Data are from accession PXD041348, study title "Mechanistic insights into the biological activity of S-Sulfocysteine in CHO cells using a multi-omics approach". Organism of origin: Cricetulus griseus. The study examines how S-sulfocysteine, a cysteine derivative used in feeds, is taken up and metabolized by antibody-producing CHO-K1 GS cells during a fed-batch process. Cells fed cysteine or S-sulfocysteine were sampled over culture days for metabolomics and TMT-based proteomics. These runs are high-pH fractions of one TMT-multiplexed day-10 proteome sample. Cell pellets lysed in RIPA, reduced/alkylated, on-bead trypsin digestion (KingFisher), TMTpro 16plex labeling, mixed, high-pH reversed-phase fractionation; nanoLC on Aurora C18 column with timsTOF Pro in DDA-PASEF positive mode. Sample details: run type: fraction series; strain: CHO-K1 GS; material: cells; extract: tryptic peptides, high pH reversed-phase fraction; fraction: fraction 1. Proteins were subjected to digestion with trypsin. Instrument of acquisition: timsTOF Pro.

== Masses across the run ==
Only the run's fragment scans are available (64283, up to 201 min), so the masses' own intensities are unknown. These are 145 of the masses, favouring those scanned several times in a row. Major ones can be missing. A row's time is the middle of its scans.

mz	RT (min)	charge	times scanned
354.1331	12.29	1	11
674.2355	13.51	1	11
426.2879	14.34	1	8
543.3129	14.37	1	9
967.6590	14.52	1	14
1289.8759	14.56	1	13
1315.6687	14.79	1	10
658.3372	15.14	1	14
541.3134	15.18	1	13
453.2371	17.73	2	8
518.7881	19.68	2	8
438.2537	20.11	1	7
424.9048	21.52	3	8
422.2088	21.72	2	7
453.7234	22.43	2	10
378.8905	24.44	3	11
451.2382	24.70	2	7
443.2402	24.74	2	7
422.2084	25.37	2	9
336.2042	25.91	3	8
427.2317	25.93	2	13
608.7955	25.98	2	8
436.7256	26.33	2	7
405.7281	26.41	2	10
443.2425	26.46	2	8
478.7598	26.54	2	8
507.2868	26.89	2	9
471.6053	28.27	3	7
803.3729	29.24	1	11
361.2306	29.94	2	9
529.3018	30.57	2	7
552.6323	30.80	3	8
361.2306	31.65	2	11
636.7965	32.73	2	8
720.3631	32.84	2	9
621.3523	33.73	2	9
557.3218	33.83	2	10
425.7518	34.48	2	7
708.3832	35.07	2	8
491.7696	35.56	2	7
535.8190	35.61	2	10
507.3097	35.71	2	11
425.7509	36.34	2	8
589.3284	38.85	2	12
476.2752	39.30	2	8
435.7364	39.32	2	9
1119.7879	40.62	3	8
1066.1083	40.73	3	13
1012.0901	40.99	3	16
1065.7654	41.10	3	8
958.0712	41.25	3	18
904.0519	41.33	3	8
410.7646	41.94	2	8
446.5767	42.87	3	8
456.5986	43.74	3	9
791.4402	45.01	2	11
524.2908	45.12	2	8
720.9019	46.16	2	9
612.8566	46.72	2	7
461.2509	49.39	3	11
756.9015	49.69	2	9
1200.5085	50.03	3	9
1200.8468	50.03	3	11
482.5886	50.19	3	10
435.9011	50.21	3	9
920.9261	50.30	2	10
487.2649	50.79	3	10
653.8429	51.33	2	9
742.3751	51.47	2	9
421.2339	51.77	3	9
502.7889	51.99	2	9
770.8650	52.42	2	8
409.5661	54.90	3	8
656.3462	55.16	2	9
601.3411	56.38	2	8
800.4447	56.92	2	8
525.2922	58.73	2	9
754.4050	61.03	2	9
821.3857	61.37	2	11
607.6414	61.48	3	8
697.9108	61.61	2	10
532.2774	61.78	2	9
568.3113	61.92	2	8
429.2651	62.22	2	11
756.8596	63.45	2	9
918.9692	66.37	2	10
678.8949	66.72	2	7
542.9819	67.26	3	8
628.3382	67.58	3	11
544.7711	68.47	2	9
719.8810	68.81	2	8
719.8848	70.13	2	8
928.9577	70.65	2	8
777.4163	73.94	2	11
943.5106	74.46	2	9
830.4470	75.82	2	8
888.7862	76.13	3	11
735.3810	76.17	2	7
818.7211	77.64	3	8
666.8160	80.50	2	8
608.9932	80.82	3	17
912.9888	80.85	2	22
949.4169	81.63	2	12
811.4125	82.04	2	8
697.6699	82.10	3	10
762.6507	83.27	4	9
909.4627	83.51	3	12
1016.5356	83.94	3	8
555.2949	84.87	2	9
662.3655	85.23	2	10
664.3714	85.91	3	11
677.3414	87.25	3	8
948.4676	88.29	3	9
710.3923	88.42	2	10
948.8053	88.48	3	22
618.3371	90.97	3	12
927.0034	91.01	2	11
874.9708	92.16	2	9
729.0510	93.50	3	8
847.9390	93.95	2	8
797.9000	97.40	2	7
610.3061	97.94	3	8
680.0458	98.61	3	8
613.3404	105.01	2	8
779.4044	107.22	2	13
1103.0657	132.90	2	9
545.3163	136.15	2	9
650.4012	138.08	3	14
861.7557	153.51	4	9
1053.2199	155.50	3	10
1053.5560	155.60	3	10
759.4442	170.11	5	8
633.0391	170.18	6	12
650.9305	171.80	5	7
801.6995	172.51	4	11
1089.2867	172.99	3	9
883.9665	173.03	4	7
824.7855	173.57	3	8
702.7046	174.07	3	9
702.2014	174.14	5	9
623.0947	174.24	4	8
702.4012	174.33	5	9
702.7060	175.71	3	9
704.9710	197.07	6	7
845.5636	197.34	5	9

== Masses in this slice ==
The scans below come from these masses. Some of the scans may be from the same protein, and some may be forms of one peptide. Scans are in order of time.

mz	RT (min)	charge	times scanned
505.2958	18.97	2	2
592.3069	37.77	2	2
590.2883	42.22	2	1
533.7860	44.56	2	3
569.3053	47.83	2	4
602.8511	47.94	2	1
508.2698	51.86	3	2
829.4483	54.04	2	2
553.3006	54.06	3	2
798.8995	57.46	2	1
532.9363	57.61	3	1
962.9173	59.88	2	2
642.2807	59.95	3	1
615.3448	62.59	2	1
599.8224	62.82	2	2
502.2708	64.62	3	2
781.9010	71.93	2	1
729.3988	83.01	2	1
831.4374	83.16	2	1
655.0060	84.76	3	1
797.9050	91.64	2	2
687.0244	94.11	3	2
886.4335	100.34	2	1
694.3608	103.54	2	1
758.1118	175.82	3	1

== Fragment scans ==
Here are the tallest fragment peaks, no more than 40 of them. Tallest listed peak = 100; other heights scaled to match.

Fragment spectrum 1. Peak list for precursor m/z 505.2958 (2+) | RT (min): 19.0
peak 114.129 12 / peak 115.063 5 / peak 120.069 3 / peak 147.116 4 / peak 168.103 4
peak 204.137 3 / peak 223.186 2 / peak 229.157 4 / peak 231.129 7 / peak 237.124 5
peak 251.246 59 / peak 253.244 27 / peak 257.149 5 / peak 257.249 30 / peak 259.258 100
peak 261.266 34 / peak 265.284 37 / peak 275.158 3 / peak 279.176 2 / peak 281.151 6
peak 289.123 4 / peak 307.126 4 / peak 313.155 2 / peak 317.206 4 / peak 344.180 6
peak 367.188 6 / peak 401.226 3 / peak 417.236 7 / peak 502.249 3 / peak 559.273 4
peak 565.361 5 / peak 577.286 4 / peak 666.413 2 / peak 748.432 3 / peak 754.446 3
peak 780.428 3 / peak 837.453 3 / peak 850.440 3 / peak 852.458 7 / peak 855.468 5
Plausible peptides: not identified

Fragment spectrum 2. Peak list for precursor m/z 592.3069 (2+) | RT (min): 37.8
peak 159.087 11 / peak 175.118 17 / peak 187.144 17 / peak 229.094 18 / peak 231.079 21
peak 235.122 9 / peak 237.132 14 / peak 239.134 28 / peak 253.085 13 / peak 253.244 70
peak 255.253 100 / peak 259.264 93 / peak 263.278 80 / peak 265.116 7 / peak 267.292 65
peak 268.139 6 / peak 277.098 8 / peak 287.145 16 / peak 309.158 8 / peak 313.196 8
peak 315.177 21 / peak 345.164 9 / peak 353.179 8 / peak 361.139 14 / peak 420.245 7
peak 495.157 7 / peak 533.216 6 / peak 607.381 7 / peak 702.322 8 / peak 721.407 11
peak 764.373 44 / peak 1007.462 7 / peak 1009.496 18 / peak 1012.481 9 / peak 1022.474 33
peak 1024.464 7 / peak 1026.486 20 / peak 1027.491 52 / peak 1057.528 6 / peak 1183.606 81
Plausible peptides: {"[+304.2071]-DTLSC[+57.0215]QR": 0.85}
Annotated peaks: 1183.606 = precursor | 764.373 = y6 | 1009.496 = b6 | 175.118 = y1 | 721.407 = b4 | 420.245 = b1 | 533.216 = y4-NH3

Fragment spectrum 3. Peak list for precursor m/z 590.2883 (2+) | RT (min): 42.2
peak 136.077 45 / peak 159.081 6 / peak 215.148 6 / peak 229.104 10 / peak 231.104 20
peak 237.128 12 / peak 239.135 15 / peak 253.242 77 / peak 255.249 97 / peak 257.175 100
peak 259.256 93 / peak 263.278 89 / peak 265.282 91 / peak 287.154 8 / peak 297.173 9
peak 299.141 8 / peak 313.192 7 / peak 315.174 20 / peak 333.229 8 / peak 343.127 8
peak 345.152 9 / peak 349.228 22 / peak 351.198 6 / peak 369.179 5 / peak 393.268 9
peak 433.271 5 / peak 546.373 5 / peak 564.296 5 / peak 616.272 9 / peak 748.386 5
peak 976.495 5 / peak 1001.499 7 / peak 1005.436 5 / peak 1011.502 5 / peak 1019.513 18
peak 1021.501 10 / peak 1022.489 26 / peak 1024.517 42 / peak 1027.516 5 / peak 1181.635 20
Plausible peptides: no confident match

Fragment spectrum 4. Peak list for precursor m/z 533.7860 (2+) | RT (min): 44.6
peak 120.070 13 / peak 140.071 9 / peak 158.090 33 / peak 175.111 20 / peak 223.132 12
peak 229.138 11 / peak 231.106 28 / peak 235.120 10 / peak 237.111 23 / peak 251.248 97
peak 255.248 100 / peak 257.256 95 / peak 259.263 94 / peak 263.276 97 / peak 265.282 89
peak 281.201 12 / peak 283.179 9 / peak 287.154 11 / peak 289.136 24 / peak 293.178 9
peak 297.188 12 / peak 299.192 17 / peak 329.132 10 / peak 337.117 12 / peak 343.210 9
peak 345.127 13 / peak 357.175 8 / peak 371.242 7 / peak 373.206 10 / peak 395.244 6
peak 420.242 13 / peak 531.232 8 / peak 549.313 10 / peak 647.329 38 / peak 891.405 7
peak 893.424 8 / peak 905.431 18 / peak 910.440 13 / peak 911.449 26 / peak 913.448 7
Plausible peptides: no peptide assigned

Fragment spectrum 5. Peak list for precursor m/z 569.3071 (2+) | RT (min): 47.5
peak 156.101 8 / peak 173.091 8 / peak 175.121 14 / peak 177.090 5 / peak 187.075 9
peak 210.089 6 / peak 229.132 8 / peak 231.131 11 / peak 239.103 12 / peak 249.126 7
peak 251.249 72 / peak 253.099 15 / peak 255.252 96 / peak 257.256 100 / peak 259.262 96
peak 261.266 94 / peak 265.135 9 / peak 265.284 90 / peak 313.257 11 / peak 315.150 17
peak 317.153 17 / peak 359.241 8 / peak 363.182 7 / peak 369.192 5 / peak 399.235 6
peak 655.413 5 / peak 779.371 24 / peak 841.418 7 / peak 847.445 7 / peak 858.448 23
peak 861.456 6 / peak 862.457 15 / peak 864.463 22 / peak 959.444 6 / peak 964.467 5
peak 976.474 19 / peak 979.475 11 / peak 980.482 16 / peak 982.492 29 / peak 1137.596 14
Plausible peptides: unknown

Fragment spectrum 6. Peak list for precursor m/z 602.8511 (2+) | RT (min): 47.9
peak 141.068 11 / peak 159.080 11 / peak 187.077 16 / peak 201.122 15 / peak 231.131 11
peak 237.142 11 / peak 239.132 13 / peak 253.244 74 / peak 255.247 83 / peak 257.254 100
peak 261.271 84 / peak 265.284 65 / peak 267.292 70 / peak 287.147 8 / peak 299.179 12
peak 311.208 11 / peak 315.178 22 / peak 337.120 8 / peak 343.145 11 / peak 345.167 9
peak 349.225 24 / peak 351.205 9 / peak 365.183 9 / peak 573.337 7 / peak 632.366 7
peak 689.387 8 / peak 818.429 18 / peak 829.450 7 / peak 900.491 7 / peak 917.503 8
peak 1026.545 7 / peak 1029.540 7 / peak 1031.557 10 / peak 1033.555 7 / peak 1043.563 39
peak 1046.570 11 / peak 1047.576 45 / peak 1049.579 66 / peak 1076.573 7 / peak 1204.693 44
Plausible peptides: {"[+304.2071]-AQQGEVLR": 0.90}
Annotated peaks: 1204.693 = precursor | 818.429 = b5 | 689.387 = b4 | 917.503 = b6 | 573.337 = y5 | 829.450 = y7 | 632.366 = b3

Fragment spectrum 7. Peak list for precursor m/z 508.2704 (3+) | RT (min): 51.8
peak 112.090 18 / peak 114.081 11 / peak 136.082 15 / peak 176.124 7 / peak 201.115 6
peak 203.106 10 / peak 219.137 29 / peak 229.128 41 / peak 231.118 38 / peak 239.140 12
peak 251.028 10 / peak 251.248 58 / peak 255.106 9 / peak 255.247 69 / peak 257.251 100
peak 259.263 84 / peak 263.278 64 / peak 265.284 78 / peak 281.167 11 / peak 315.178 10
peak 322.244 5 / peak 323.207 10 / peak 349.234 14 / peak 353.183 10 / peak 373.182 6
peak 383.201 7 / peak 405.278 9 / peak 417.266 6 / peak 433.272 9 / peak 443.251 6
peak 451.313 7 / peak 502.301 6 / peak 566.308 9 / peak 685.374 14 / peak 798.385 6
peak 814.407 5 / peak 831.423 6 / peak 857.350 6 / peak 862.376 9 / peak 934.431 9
Plausible peptides: {"[+304.2071]-QC[+57.0215]VEEIERR": 0.50}
Annotated peaks: 685.374 = y5-NH3 | 405.278 = a1 | 433.272 = b1 | 831.423 = y6 | 814.407 = y6-NH3

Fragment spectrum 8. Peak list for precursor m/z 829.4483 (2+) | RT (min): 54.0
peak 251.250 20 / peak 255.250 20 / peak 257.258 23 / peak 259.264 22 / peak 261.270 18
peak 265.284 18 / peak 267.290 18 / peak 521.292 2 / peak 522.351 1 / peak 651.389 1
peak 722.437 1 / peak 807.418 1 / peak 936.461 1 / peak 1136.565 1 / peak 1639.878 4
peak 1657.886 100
Plausible peptides: {"[+304.2071]-TDASQEAEAK[+304.2071]": 0.90}
Annotated peaks: 1657.886 = precursor | 521.292 = b2 | 522.351 = y2 | 722.437 = y4 | 807.418 = b5 | 936.461 = b6 | 651.389 = y3

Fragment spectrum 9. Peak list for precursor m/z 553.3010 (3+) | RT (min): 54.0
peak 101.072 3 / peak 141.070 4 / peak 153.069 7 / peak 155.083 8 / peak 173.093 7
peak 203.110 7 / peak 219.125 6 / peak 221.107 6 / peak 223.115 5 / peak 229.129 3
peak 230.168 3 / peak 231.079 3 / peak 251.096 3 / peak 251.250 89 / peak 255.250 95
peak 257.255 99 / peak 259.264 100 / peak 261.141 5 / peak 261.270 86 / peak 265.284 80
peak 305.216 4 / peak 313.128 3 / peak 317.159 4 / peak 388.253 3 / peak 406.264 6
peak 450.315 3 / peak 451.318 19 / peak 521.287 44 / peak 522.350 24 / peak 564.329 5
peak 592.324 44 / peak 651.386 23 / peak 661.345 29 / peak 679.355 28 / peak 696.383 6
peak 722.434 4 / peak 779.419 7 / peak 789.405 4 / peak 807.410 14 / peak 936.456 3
Same neutral mass as scan 8, at another charge and at about the same time. Recurring here: scan 8's b2, b5, b6, y2 and y4.
Plausible peptides: {"[+304.2071]-TDASQEAEAK[+304.2071]": 0.99}
Annotated peaks: 592.324 = b3 | 521.287 = b2 | 661.345 = b4-H2O | 679.355 = b4 | 522.350 = y2 | 451.318 = y1 | 807.410 = b5 | 779.419 = a5 | 406.264 = b1 | 564.329 = a3 | 722.434 = y4 | 789.405 = b5-H2O | 305.216 = whole tag | 936.456 = b6 | 101.072 = Imm-Q

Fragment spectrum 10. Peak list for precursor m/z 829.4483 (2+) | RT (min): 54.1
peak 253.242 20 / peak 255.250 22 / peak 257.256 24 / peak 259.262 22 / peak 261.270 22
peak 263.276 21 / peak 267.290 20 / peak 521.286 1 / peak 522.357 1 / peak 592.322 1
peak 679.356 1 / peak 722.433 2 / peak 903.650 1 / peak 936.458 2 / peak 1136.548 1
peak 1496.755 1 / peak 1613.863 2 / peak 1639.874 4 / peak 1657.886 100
The same precursor as scan 8 and at about the same time. Recurring here: that scan's b2, b6, y2 and y4.
Plausible peptides: {"[+304.2071]-TDASQEAEAK[+304.2071]": 0.90}
Annotated peaks: 1657.886 = precursor | 722.433 = y4 | 936.458 = b6 | 521.286 = b2 | 522.357 = y2 | 679.356 = b4 | 1136.548 = b8 | 592.322 = b3

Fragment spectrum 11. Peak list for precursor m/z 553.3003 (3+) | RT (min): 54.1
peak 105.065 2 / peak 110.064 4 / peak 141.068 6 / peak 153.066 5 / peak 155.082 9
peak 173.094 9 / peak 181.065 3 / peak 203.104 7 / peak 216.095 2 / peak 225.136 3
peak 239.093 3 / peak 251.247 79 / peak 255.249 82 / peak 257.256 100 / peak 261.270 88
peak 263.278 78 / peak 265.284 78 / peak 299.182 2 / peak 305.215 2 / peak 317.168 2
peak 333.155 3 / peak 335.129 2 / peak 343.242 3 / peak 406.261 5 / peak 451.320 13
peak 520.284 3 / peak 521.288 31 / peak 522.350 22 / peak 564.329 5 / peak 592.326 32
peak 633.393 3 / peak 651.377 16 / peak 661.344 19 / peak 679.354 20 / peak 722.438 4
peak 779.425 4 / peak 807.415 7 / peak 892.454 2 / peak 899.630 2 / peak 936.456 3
Same precursor as scan 9 and at about the same time. The peaks in common include that scan's b2, b3, b4, b5, b6, y1, y2 and y4.
Plausible peptides: {"[+304.2071]-TDASQEAEAK[+304.2071]": 0.99}
Annotated peaks: 592.326 = b3 | 521.288 = b2 | 522.350 = y2 | 679.354 = b4 | 661.344 = b4-H2O | 451.320 = y1 | 807.415 = b5 | 564.329 = a3 | 406.261 = b1 | 722.438 = y4 | 779.425 = a5 | 936.456 = b6 | 633.393 = y3-H2O | 305.215 = whole tag

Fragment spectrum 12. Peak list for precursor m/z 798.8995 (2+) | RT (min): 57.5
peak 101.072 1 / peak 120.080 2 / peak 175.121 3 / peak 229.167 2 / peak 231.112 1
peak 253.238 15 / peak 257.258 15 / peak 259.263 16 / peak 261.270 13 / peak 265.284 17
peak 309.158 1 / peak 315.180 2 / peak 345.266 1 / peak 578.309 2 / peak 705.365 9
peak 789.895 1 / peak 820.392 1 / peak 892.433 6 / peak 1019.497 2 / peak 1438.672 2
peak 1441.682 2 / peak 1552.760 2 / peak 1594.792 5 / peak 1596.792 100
Plausible peptides: {"[+304.2071]-ASDAQDGPQTFR": 0.90}
Annotated peaks: 1596.792 = precursor | 705.365 = y6 | 892.433 = b6 | 175.121 = y1 | 1019.497 = y9 | 120.080 = Imm-F | 578.309 = b3 | 789.895 = precursor-H2O(2+) | 820.392 = y7 | 101.072 = Imm-Q

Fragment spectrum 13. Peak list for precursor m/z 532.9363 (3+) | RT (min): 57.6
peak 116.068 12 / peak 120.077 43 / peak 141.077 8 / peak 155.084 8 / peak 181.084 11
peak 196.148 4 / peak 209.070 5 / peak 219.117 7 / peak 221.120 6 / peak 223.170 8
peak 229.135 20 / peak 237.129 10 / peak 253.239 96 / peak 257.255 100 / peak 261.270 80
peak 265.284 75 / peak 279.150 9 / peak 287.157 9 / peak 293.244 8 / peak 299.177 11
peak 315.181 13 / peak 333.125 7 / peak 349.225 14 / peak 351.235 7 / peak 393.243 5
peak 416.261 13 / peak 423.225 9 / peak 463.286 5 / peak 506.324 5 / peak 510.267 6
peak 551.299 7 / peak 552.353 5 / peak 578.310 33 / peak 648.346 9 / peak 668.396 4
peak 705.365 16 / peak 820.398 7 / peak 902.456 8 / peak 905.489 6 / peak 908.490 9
Same neutral mass as scan 12, at another charge and at about the same time. The peaks in common include that scan's b3, y6 and y7.
Plausible peptides: {"[+304.2071]-ASDAQDGPQTFR": 0.90}
Annotated peaks: 578.310 = b3 | 705.365 = y6 | 648.346 = y5 | 551.299 = y4 | 820.398 = y7 | 463.286 = b2

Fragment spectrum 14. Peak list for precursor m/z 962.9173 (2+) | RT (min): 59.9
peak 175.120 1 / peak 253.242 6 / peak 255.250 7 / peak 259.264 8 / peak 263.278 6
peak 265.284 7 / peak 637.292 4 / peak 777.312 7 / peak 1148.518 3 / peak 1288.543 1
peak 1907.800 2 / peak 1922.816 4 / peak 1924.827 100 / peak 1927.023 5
Plausible peptides: {"[+304.2071]-GC[+57.0215]DPAVEDPC[+57.0215]C[+57.0215]ANR": 0.60}
Annotated peaks: 1924.827 = precursor | 777.312 = y6 | 637.292 = b3 | 1148.518 = b8 | 175.120 = y1 | 1288.543 = y11

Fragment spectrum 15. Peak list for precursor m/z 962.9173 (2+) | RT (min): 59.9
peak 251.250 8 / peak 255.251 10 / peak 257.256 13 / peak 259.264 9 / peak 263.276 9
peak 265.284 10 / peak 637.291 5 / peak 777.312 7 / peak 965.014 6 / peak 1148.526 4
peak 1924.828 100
Plausible peptides: {"[+304.2071]-GC[+57.0215]DPAVEDPC[+57.0215]C[+57.0215]ANR": 0.60}
Annotated peaks: 1924.828 = precursor | 777.312 = y6 | 637.291 = b3 | 1148.526 = b8

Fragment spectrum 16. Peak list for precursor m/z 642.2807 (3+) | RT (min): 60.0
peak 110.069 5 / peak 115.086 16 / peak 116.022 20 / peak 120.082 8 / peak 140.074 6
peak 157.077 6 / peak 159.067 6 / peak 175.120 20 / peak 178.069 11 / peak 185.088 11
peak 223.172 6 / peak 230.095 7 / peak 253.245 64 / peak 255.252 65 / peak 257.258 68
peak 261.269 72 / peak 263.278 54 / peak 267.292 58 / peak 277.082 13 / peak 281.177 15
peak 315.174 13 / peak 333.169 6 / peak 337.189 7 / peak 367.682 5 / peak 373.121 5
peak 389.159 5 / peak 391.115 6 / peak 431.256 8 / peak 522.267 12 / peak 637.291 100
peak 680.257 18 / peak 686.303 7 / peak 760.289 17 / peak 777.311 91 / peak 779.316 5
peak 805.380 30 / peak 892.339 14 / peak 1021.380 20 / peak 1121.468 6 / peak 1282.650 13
Plausible peptides: {"[+304.2071]-GC[+57.0215]DPAVEDPC[+57.0215]C[+57.0215]ANR": 0.99}
Annotated peaks: 637.291 = b3 | 777.311 = y6 | 805.380 = b5 | 1021.380 = y8 | 175.120 = y1 | 680.257 = y5 | 760.289 = y6-NH3 | 892.339 = y7 | 522.267 = b2 | 389.159 = y6(2+)

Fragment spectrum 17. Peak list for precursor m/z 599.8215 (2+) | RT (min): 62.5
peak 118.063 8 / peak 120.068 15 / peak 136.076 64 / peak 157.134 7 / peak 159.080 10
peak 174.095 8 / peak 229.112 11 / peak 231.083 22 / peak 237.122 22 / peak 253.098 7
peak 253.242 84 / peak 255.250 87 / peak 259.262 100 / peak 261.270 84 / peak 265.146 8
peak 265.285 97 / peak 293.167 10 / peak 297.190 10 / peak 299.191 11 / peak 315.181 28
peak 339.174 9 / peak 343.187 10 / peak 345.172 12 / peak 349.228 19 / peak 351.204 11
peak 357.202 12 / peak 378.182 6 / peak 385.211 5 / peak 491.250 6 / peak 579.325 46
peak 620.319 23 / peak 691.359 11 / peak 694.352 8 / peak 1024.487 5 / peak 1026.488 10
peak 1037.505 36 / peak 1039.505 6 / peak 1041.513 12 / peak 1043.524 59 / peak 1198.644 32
Plausible peptides: {"[+304.2071]-AEDAIYGR": 0.60}
Annotated peaks: 136.076 = Imm-Y | 579.325 = y5 | 1198.644 = precursor | 620.319 = b3 | 691.359 = b4 | 694.352 = y6 | 378.182 = y3-NH3

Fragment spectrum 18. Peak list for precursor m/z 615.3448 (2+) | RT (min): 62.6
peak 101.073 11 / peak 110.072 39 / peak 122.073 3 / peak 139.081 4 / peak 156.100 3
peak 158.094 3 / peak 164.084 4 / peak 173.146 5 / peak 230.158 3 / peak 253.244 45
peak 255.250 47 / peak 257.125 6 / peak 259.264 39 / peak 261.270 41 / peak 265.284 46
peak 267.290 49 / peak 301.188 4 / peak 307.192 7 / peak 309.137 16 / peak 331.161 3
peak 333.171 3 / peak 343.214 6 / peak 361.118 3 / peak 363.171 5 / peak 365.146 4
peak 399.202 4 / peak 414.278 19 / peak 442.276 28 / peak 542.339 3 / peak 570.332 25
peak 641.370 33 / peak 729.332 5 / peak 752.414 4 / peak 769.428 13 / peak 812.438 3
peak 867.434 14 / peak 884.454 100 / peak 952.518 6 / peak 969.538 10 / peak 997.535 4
Plausible peptides: {"[+304.2071]-HQAQDILT": 0.98}
Annotated peaks: 884.454 = b5 | 110.072 = Imm-H | 641.370 = b3 | 442.276 = b1 | 570.332 = b2 | 414.278 = a1 | 867.434 = b5-NH3 | 769.428 = b4 | 969.538 = a6 | 997.535 = b6 | 542.339 = a2

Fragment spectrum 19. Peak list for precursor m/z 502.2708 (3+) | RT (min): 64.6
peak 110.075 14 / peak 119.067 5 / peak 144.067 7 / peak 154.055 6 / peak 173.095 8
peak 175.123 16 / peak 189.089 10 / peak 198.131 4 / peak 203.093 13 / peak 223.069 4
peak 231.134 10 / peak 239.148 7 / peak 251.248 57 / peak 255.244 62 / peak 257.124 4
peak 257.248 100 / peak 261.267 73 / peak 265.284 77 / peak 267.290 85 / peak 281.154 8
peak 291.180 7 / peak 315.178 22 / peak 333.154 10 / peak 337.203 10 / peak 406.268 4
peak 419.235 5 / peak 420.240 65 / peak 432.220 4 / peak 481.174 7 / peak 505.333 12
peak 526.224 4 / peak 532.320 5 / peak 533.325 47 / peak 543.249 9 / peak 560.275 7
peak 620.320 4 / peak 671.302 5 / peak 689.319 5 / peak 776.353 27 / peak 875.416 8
Plausible peptides: {"[+304.2071]-DLPVSEQQER": 0.99}
Annotated peaks: 420.240 = b1 | 533.325 = b2 | 776.353 = y6 | 505.333 = a2 | 543.249 = y4-NH3 | 875.416 = y7 | 560.275 = y4 | 671.302 = y5-H2O | 689.319 = y5 | 432.220 = y3

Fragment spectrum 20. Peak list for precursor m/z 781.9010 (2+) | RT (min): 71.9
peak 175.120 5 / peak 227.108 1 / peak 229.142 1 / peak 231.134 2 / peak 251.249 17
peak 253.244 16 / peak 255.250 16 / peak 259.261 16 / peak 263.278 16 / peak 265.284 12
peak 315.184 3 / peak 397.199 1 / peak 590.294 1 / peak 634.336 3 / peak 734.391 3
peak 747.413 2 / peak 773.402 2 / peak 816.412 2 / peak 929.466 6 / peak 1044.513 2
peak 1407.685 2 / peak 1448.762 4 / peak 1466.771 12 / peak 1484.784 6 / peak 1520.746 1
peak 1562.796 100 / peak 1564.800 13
Plausible peptides: {"[+304.2071]-VDDLPEGTQER": 0.90}
Annotated peaks: 1562.796 = precursor | 929.466 = y8 | 175.120 = y1 | 634.336 = b3 | 747.413 = b4 | 1044.513 = y9 | 773.402 = precursor-NH3(2+) | 590.294 = y5

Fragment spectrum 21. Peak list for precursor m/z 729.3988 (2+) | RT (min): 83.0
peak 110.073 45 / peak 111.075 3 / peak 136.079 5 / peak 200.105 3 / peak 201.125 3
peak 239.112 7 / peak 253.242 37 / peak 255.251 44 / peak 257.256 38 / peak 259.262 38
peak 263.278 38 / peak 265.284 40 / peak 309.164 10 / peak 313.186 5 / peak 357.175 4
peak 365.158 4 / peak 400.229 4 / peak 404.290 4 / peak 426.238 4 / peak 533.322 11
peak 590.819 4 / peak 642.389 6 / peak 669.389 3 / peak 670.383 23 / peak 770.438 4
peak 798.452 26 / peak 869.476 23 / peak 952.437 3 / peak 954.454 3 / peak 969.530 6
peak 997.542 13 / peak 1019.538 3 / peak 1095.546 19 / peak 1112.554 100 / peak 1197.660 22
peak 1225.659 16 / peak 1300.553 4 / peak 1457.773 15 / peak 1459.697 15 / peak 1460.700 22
Compared with scan 18, this peptide measures about 228.11 Da heavier. Moved by the same mass: that scan's b1 to 670.383 (b3 here), b2 to 798.452 (b4 here), b3 to 869.476 (b5 here), b4 to 997.542 (b6 here), b5 to 1112.554 (b7 here).
Plausible peptides: {"[+304.2071]-VEHQAQDILT": 0.99}
Annotated peaks: 1112.554 = b7 | 110.073 = Imm-H | 798.452 = b4 | 869.476 = b5 | 670.383 = b3 | 1197.660 = a8 | 1095.546 = b7-NH3 | 1225.659 = b8 | 997.542 = b6 | 533.322 = b2 | 642.389 = a3 | 404.290 = b1 | 357.175 = internal-QDI | 426.238 = b5-H2O(2+) | 111.075 = Imm-H M+1 | 200.105 = internal-QA

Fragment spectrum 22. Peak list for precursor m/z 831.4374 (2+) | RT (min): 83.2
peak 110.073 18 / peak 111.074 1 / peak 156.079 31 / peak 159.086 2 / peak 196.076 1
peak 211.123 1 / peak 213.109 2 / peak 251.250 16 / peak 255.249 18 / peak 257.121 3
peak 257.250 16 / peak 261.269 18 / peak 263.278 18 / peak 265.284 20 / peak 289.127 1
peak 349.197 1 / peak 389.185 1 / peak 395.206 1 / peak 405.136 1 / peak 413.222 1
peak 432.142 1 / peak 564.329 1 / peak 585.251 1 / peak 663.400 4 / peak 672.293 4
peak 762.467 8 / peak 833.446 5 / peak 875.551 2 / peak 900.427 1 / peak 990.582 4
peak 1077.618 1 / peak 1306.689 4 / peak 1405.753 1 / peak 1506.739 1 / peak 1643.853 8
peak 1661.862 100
Plausible peptides: {"[+304.2071]-TTGVVLDSGDGVTH": 0.99}
Annotated peaks: 1661.862 = precursor | 156.079 = y1 | 110.073 = Imm-H | 762.467 = b5 | 672.293 = y7 | 663.400 = b4 | 1306.689 = b11 | 990.582 = b7 | 257.121 = y2 | 875.551 = b6 | 413.222 = y4 | 564.329 = b3 | 1077.618 = b8 | 395.206 = y4-H2O | 1405.753 = b12

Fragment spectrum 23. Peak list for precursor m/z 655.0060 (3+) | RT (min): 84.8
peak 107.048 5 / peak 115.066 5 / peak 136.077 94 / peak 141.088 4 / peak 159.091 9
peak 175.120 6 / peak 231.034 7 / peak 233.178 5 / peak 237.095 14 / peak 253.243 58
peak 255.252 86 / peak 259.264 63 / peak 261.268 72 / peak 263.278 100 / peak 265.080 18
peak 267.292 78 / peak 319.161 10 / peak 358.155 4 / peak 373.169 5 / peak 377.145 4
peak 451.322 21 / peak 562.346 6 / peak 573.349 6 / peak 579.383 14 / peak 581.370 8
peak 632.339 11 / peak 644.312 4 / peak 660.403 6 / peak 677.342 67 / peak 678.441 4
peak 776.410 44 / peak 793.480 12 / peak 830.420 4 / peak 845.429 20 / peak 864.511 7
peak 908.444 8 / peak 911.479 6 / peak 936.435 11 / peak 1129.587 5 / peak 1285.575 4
Plausible peptides: {"[+304.2071]-EAGDVC[+57.0215]YADVQK[+304.2071]": 0.99}
Annotated peaks: 136.077 = Imm-Y | 677.342 = b4 | 776.410 = b5 | 451.322 = y1 | 579.383 = y2 | 793.480 = y4 | 936.435 = b6 | 908.444 = a6 | 864.511 = y5 | 562.346 = y2-NH3 | 1285.575 = b9 | 678.441 = y3

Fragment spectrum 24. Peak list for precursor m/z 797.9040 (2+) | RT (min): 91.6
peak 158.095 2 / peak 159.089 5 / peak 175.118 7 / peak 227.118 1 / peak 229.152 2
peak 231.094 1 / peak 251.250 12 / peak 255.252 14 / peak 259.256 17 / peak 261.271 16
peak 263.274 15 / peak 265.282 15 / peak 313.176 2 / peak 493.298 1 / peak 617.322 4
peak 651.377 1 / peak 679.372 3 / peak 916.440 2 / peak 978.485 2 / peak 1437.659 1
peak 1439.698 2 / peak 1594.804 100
Plausible peptides: {"[+304.2071]-TSWPSDIEEAR": 0.90}
Annotated peaks: 1594.804 = precursor | 175.118 = y1 | 159.089 = Imm-W | 617.322 = y5 | 679.372 = b3 | 916.440 = y8 | 978.485 = b6 | 158.095 = y1-NH3 | 493.298 = b2 | 651.377 = a3

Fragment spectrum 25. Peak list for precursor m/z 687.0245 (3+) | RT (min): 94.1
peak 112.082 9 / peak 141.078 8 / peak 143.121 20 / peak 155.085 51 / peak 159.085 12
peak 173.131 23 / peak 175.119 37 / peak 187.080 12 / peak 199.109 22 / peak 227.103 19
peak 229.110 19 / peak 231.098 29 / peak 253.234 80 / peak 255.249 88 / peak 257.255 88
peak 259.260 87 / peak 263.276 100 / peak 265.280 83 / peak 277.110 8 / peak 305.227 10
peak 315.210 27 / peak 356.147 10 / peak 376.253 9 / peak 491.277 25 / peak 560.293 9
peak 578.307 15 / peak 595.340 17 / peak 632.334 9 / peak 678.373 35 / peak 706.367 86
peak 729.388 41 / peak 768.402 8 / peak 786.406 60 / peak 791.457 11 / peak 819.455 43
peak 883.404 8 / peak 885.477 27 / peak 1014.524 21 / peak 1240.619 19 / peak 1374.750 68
Plausible peptides: {"[+304.2071]-ADSQIPEEVGPGEASLR": 0.99}
Annotated peaks: 706.367 = b4 | 786.406 = y8 | 819.455 = b5 | 729.388 = y7 | 175.119 = y1 | 678.373 = a4 | 885.477 = y9 | 491.277 = b2 | 1014.524 = y10 | 1240.619 = y12 | 578.307 = b3 | 791.457 = a5 | 356.147 = internal-PEE | 632.334 = y6 | 376.253 = b1 | 560.293 = b3-H2O | 768.402 = y8-H2O

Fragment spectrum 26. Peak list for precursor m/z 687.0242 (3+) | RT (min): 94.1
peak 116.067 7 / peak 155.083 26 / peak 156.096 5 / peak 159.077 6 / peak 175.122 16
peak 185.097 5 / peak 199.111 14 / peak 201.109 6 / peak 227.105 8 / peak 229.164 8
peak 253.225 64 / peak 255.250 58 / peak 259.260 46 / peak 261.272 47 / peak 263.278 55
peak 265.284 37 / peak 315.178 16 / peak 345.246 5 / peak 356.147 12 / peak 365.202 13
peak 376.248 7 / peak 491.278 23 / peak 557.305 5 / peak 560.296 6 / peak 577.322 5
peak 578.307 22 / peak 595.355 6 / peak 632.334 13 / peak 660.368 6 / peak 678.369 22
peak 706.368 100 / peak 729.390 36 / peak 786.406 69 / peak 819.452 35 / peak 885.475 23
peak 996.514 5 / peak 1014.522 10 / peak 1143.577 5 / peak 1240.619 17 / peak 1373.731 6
Same precursor as scan 25 and at about the same time. Shared peaks include scan 25's b5, y1, y6, y7, y8, y9, y10 and y12.
Plausible peptides: {"[+304.2071]-ADSQIPEEVGPGEASLR": 0.99}
Annotated peaks: 706.368 = b4 | 786.406 = y8 | 729.390 = y7 | 819.452 = b5 | 155.083 = internal-GP | 885.475 = y9 | 491.278 = b2 | 678.369 = a4 | 578.307 = b3 | 1240.619 = y12 | 175.122 = y1 | 632.334 = y6 | 365.202 = y7(2+) | 356.147 = internal-PEE | 1014.522 = y10 | 376.248 = b1 | 159.077 = internal-AS | 560.296 = b3-H2O | 996.514 = y10-H2O | 1143.577 = y11 | 557.305 = y5-H2O

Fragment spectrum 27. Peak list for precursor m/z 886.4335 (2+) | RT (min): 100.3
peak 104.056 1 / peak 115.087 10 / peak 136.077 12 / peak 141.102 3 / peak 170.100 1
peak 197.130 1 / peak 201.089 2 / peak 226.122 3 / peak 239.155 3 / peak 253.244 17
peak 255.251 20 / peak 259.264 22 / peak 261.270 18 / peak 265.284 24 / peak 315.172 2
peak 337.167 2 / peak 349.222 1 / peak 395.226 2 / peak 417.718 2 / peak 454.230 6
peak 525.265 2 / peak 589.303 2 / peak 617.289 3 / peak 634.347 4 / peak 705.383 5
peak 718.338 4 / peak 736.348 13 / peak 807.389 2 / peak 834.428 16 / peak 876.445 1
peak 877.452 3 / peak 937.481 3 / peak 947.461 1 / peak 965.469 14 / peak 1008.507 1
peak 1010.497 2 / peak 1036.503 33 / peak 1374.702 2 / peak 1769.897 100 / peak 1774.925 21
Plausible peptides: {"[+304.2071]-GGTNAEMAPQIDYT": 0.85}
Annotated peaks: 1036.503 = b8 | 834.428 = b6 | 965.469 = b7 | 736.348 = y6 | 136.077 = Imm-Y | 454.230 = internal-PQID | 705.383 = b5 | 634.347 = b4 | 718.338 = y6-H2O | 617.289 = internal-PQIDY | 807.389 = y7 | 1374.702 = b11 | 1008.507 = a8 | 947.461 = b7-H2O

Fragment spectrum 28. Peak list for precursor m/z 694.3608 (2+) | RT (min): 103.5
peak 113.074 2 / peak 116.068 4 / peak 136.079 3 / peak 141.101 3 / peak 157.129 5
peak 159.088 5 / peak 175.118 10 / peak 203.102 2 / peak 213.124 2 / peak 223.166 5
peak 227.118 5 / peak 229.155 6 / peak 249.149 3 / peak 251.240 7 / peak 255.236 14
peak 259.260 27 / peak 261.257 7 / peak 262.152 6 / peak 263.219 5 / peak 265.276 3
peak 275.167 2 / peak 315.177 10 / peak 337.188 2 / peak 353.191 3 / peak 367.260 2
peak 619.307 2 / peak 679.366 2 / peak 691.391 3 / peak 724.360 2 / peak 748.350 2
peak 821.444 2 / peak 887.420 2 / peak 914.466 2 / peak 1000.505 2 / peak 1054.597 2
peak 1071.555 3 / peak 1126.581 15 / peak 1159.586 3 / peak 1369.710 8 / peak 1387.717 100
Plausible peptides: {"[+42.0106]-AVSALREELDSR": 0.90}
Annotated peaks: 1387.717 = precursor | 1126.581 = b10 | 175.118 = y1 | 262.152 = y2 | 1071.555 = y9-NH3 | 619.307 = y5 | 887.420 = y7-NH3 | 213.124 = b2 | 1000.505 = y8-NH3 | 748.350 = y6

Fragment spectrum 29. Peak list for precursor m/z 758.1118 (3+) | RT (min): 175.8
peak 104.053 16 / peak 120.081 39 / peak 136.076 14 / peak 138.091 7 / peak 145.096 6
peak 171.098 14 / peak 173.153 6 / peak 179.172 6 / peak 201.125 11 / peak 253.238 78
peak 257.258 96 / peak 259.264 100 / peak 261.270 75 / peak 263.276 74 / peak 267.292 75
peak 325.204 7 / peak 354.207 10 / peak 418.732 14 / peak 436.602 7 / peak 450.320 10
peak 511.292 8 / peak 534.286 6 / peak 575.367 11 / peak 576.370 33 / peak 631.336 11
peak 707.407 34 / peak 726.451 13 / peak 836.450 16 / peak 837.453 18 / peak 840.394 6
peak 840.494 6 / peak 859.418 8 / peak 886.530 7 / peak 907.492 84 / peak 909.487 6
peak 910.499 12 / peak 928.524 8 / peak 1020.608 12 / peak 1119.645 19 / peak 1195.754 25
Plausible peptides: {"[+304.2071]-SALMEALVLISNQFK[+304.2071]": 0.99}
Annotated peaks: 907.492 = b6 | 120.081 = Imm-F | 707.407 = b4 | 576.370 = b3 | 1119.645 = b8 | 836.450 = b5 | 104.053 = Imm-M | 726.451 = y3 | 910.499 = y5-NH3 | 840.494 = y4

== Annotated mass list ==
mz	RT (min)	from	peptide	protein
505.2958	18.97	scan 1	unassigned	-
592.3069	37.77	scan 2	[+304.2071]-DTLSC[+57.0215]QR	Xpo5
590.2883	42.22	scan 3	unassigned	-
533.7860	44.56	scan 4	unassigned	-
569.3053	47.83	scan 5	unassigned	-
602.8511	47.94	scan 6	[+304.2071]-AQQGEVLR	Xpo5
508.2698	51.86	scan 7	[+304.2071]-QC[+57.0215]VEEIERR (only a guess)	Bcr, if the peptide is right
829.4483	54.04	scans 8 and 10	[+304.2071]-TDASQEAEAK[+304.2071]	Xpo5
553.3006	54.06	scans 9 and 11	[+304.2071]-TDASQEAEAK[+304.2071]	Xpo5
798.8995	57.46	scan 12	[+304.2071]-ASDAQDGPQTFR	Ccdc115
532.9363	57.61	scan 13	[+304.2071]-ASDAQDGPQTFR	Ccdc115
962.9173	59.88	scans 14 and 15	[+304.2071]-GC[+57.0215]DPAVEDPC[+57.0215]C[+57.0215]ANR (uncertain)	Xpo5, if the peptide is right
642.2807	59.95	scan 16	[+304.2071]-GC[+57.0215]DPAVEDPC[+57.0215]C[+57.0215]ANR	Xpo5
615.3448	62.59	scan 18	[+304.2071]-HQAQDILT	Psmd13
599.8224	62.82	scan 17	[+304.2071]-AEDAIYGR (uncertain)	Srsf9, if the peptide is right
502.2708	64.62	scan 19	[+304.2071]-DLPVSEQQER	Psmd13
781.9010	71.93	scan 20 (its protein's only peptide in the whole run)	[+304.2071]-VDDLPEGTQER	Sister chromatid cohesion protein DCC1 (A0A9J7GJK9) (rests on one peptide)
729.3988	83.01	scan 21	[+304.2071]-VEHQAQDILT	Psmd13
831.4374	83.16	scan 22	[+304.2071]-TTGVVLDSGDGVTH	Actr1a
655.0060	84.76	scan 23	[+304.2071]-EAGDVC[+57.0215]YADVQK[+304.2071]	Srsf9
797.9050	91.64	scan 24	[+304.2071]-TSWPSDIEEAR	Xpo5
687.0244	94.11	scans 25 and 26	[+304.2071]-ADSQIPEEVGPGEASLR	Ccdc115
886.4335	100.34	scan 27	[+304.2071]-GGTNAEMAPQIDYT	RNA 3'-terminal phosphate cyclase (A0A9J7F9S2)
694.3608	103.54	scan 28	[+42.0106]-AVSALREELDSR	Ccdc115
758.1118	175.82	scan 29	[+304.2071]-SALMEALVLISNQFK[+304.2071]	Xpo5

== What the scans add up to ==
- Scans 2, 6, 8, 9, 10, 11, 16, 24 and 29: 6 peptides of Exportin-5 (Xpo5, G3HYU7). These scans cover residues 209-218, 441-448, 646-660, 705-718, 735-745 and 1040-1046 of its 1204 residues. Scans 14 and 15 may belong here too.
- Scans 12, 13, 25, 26 and 28: 3 peptides of Vacuolar ATPase assembly protein VMA22 (Ccdc115, G3HXE0). These scans cover residues 2-13, 71-82 and 86-102 of its 180 residues.
- Scans 18, 19 and 21: 3 peptides of 26S proteasome non-ATPase regulatory subunit 13 (Psmd13, A0A098KXC9). These scans cover residues 187-196 and 367-376 of its 376 residues.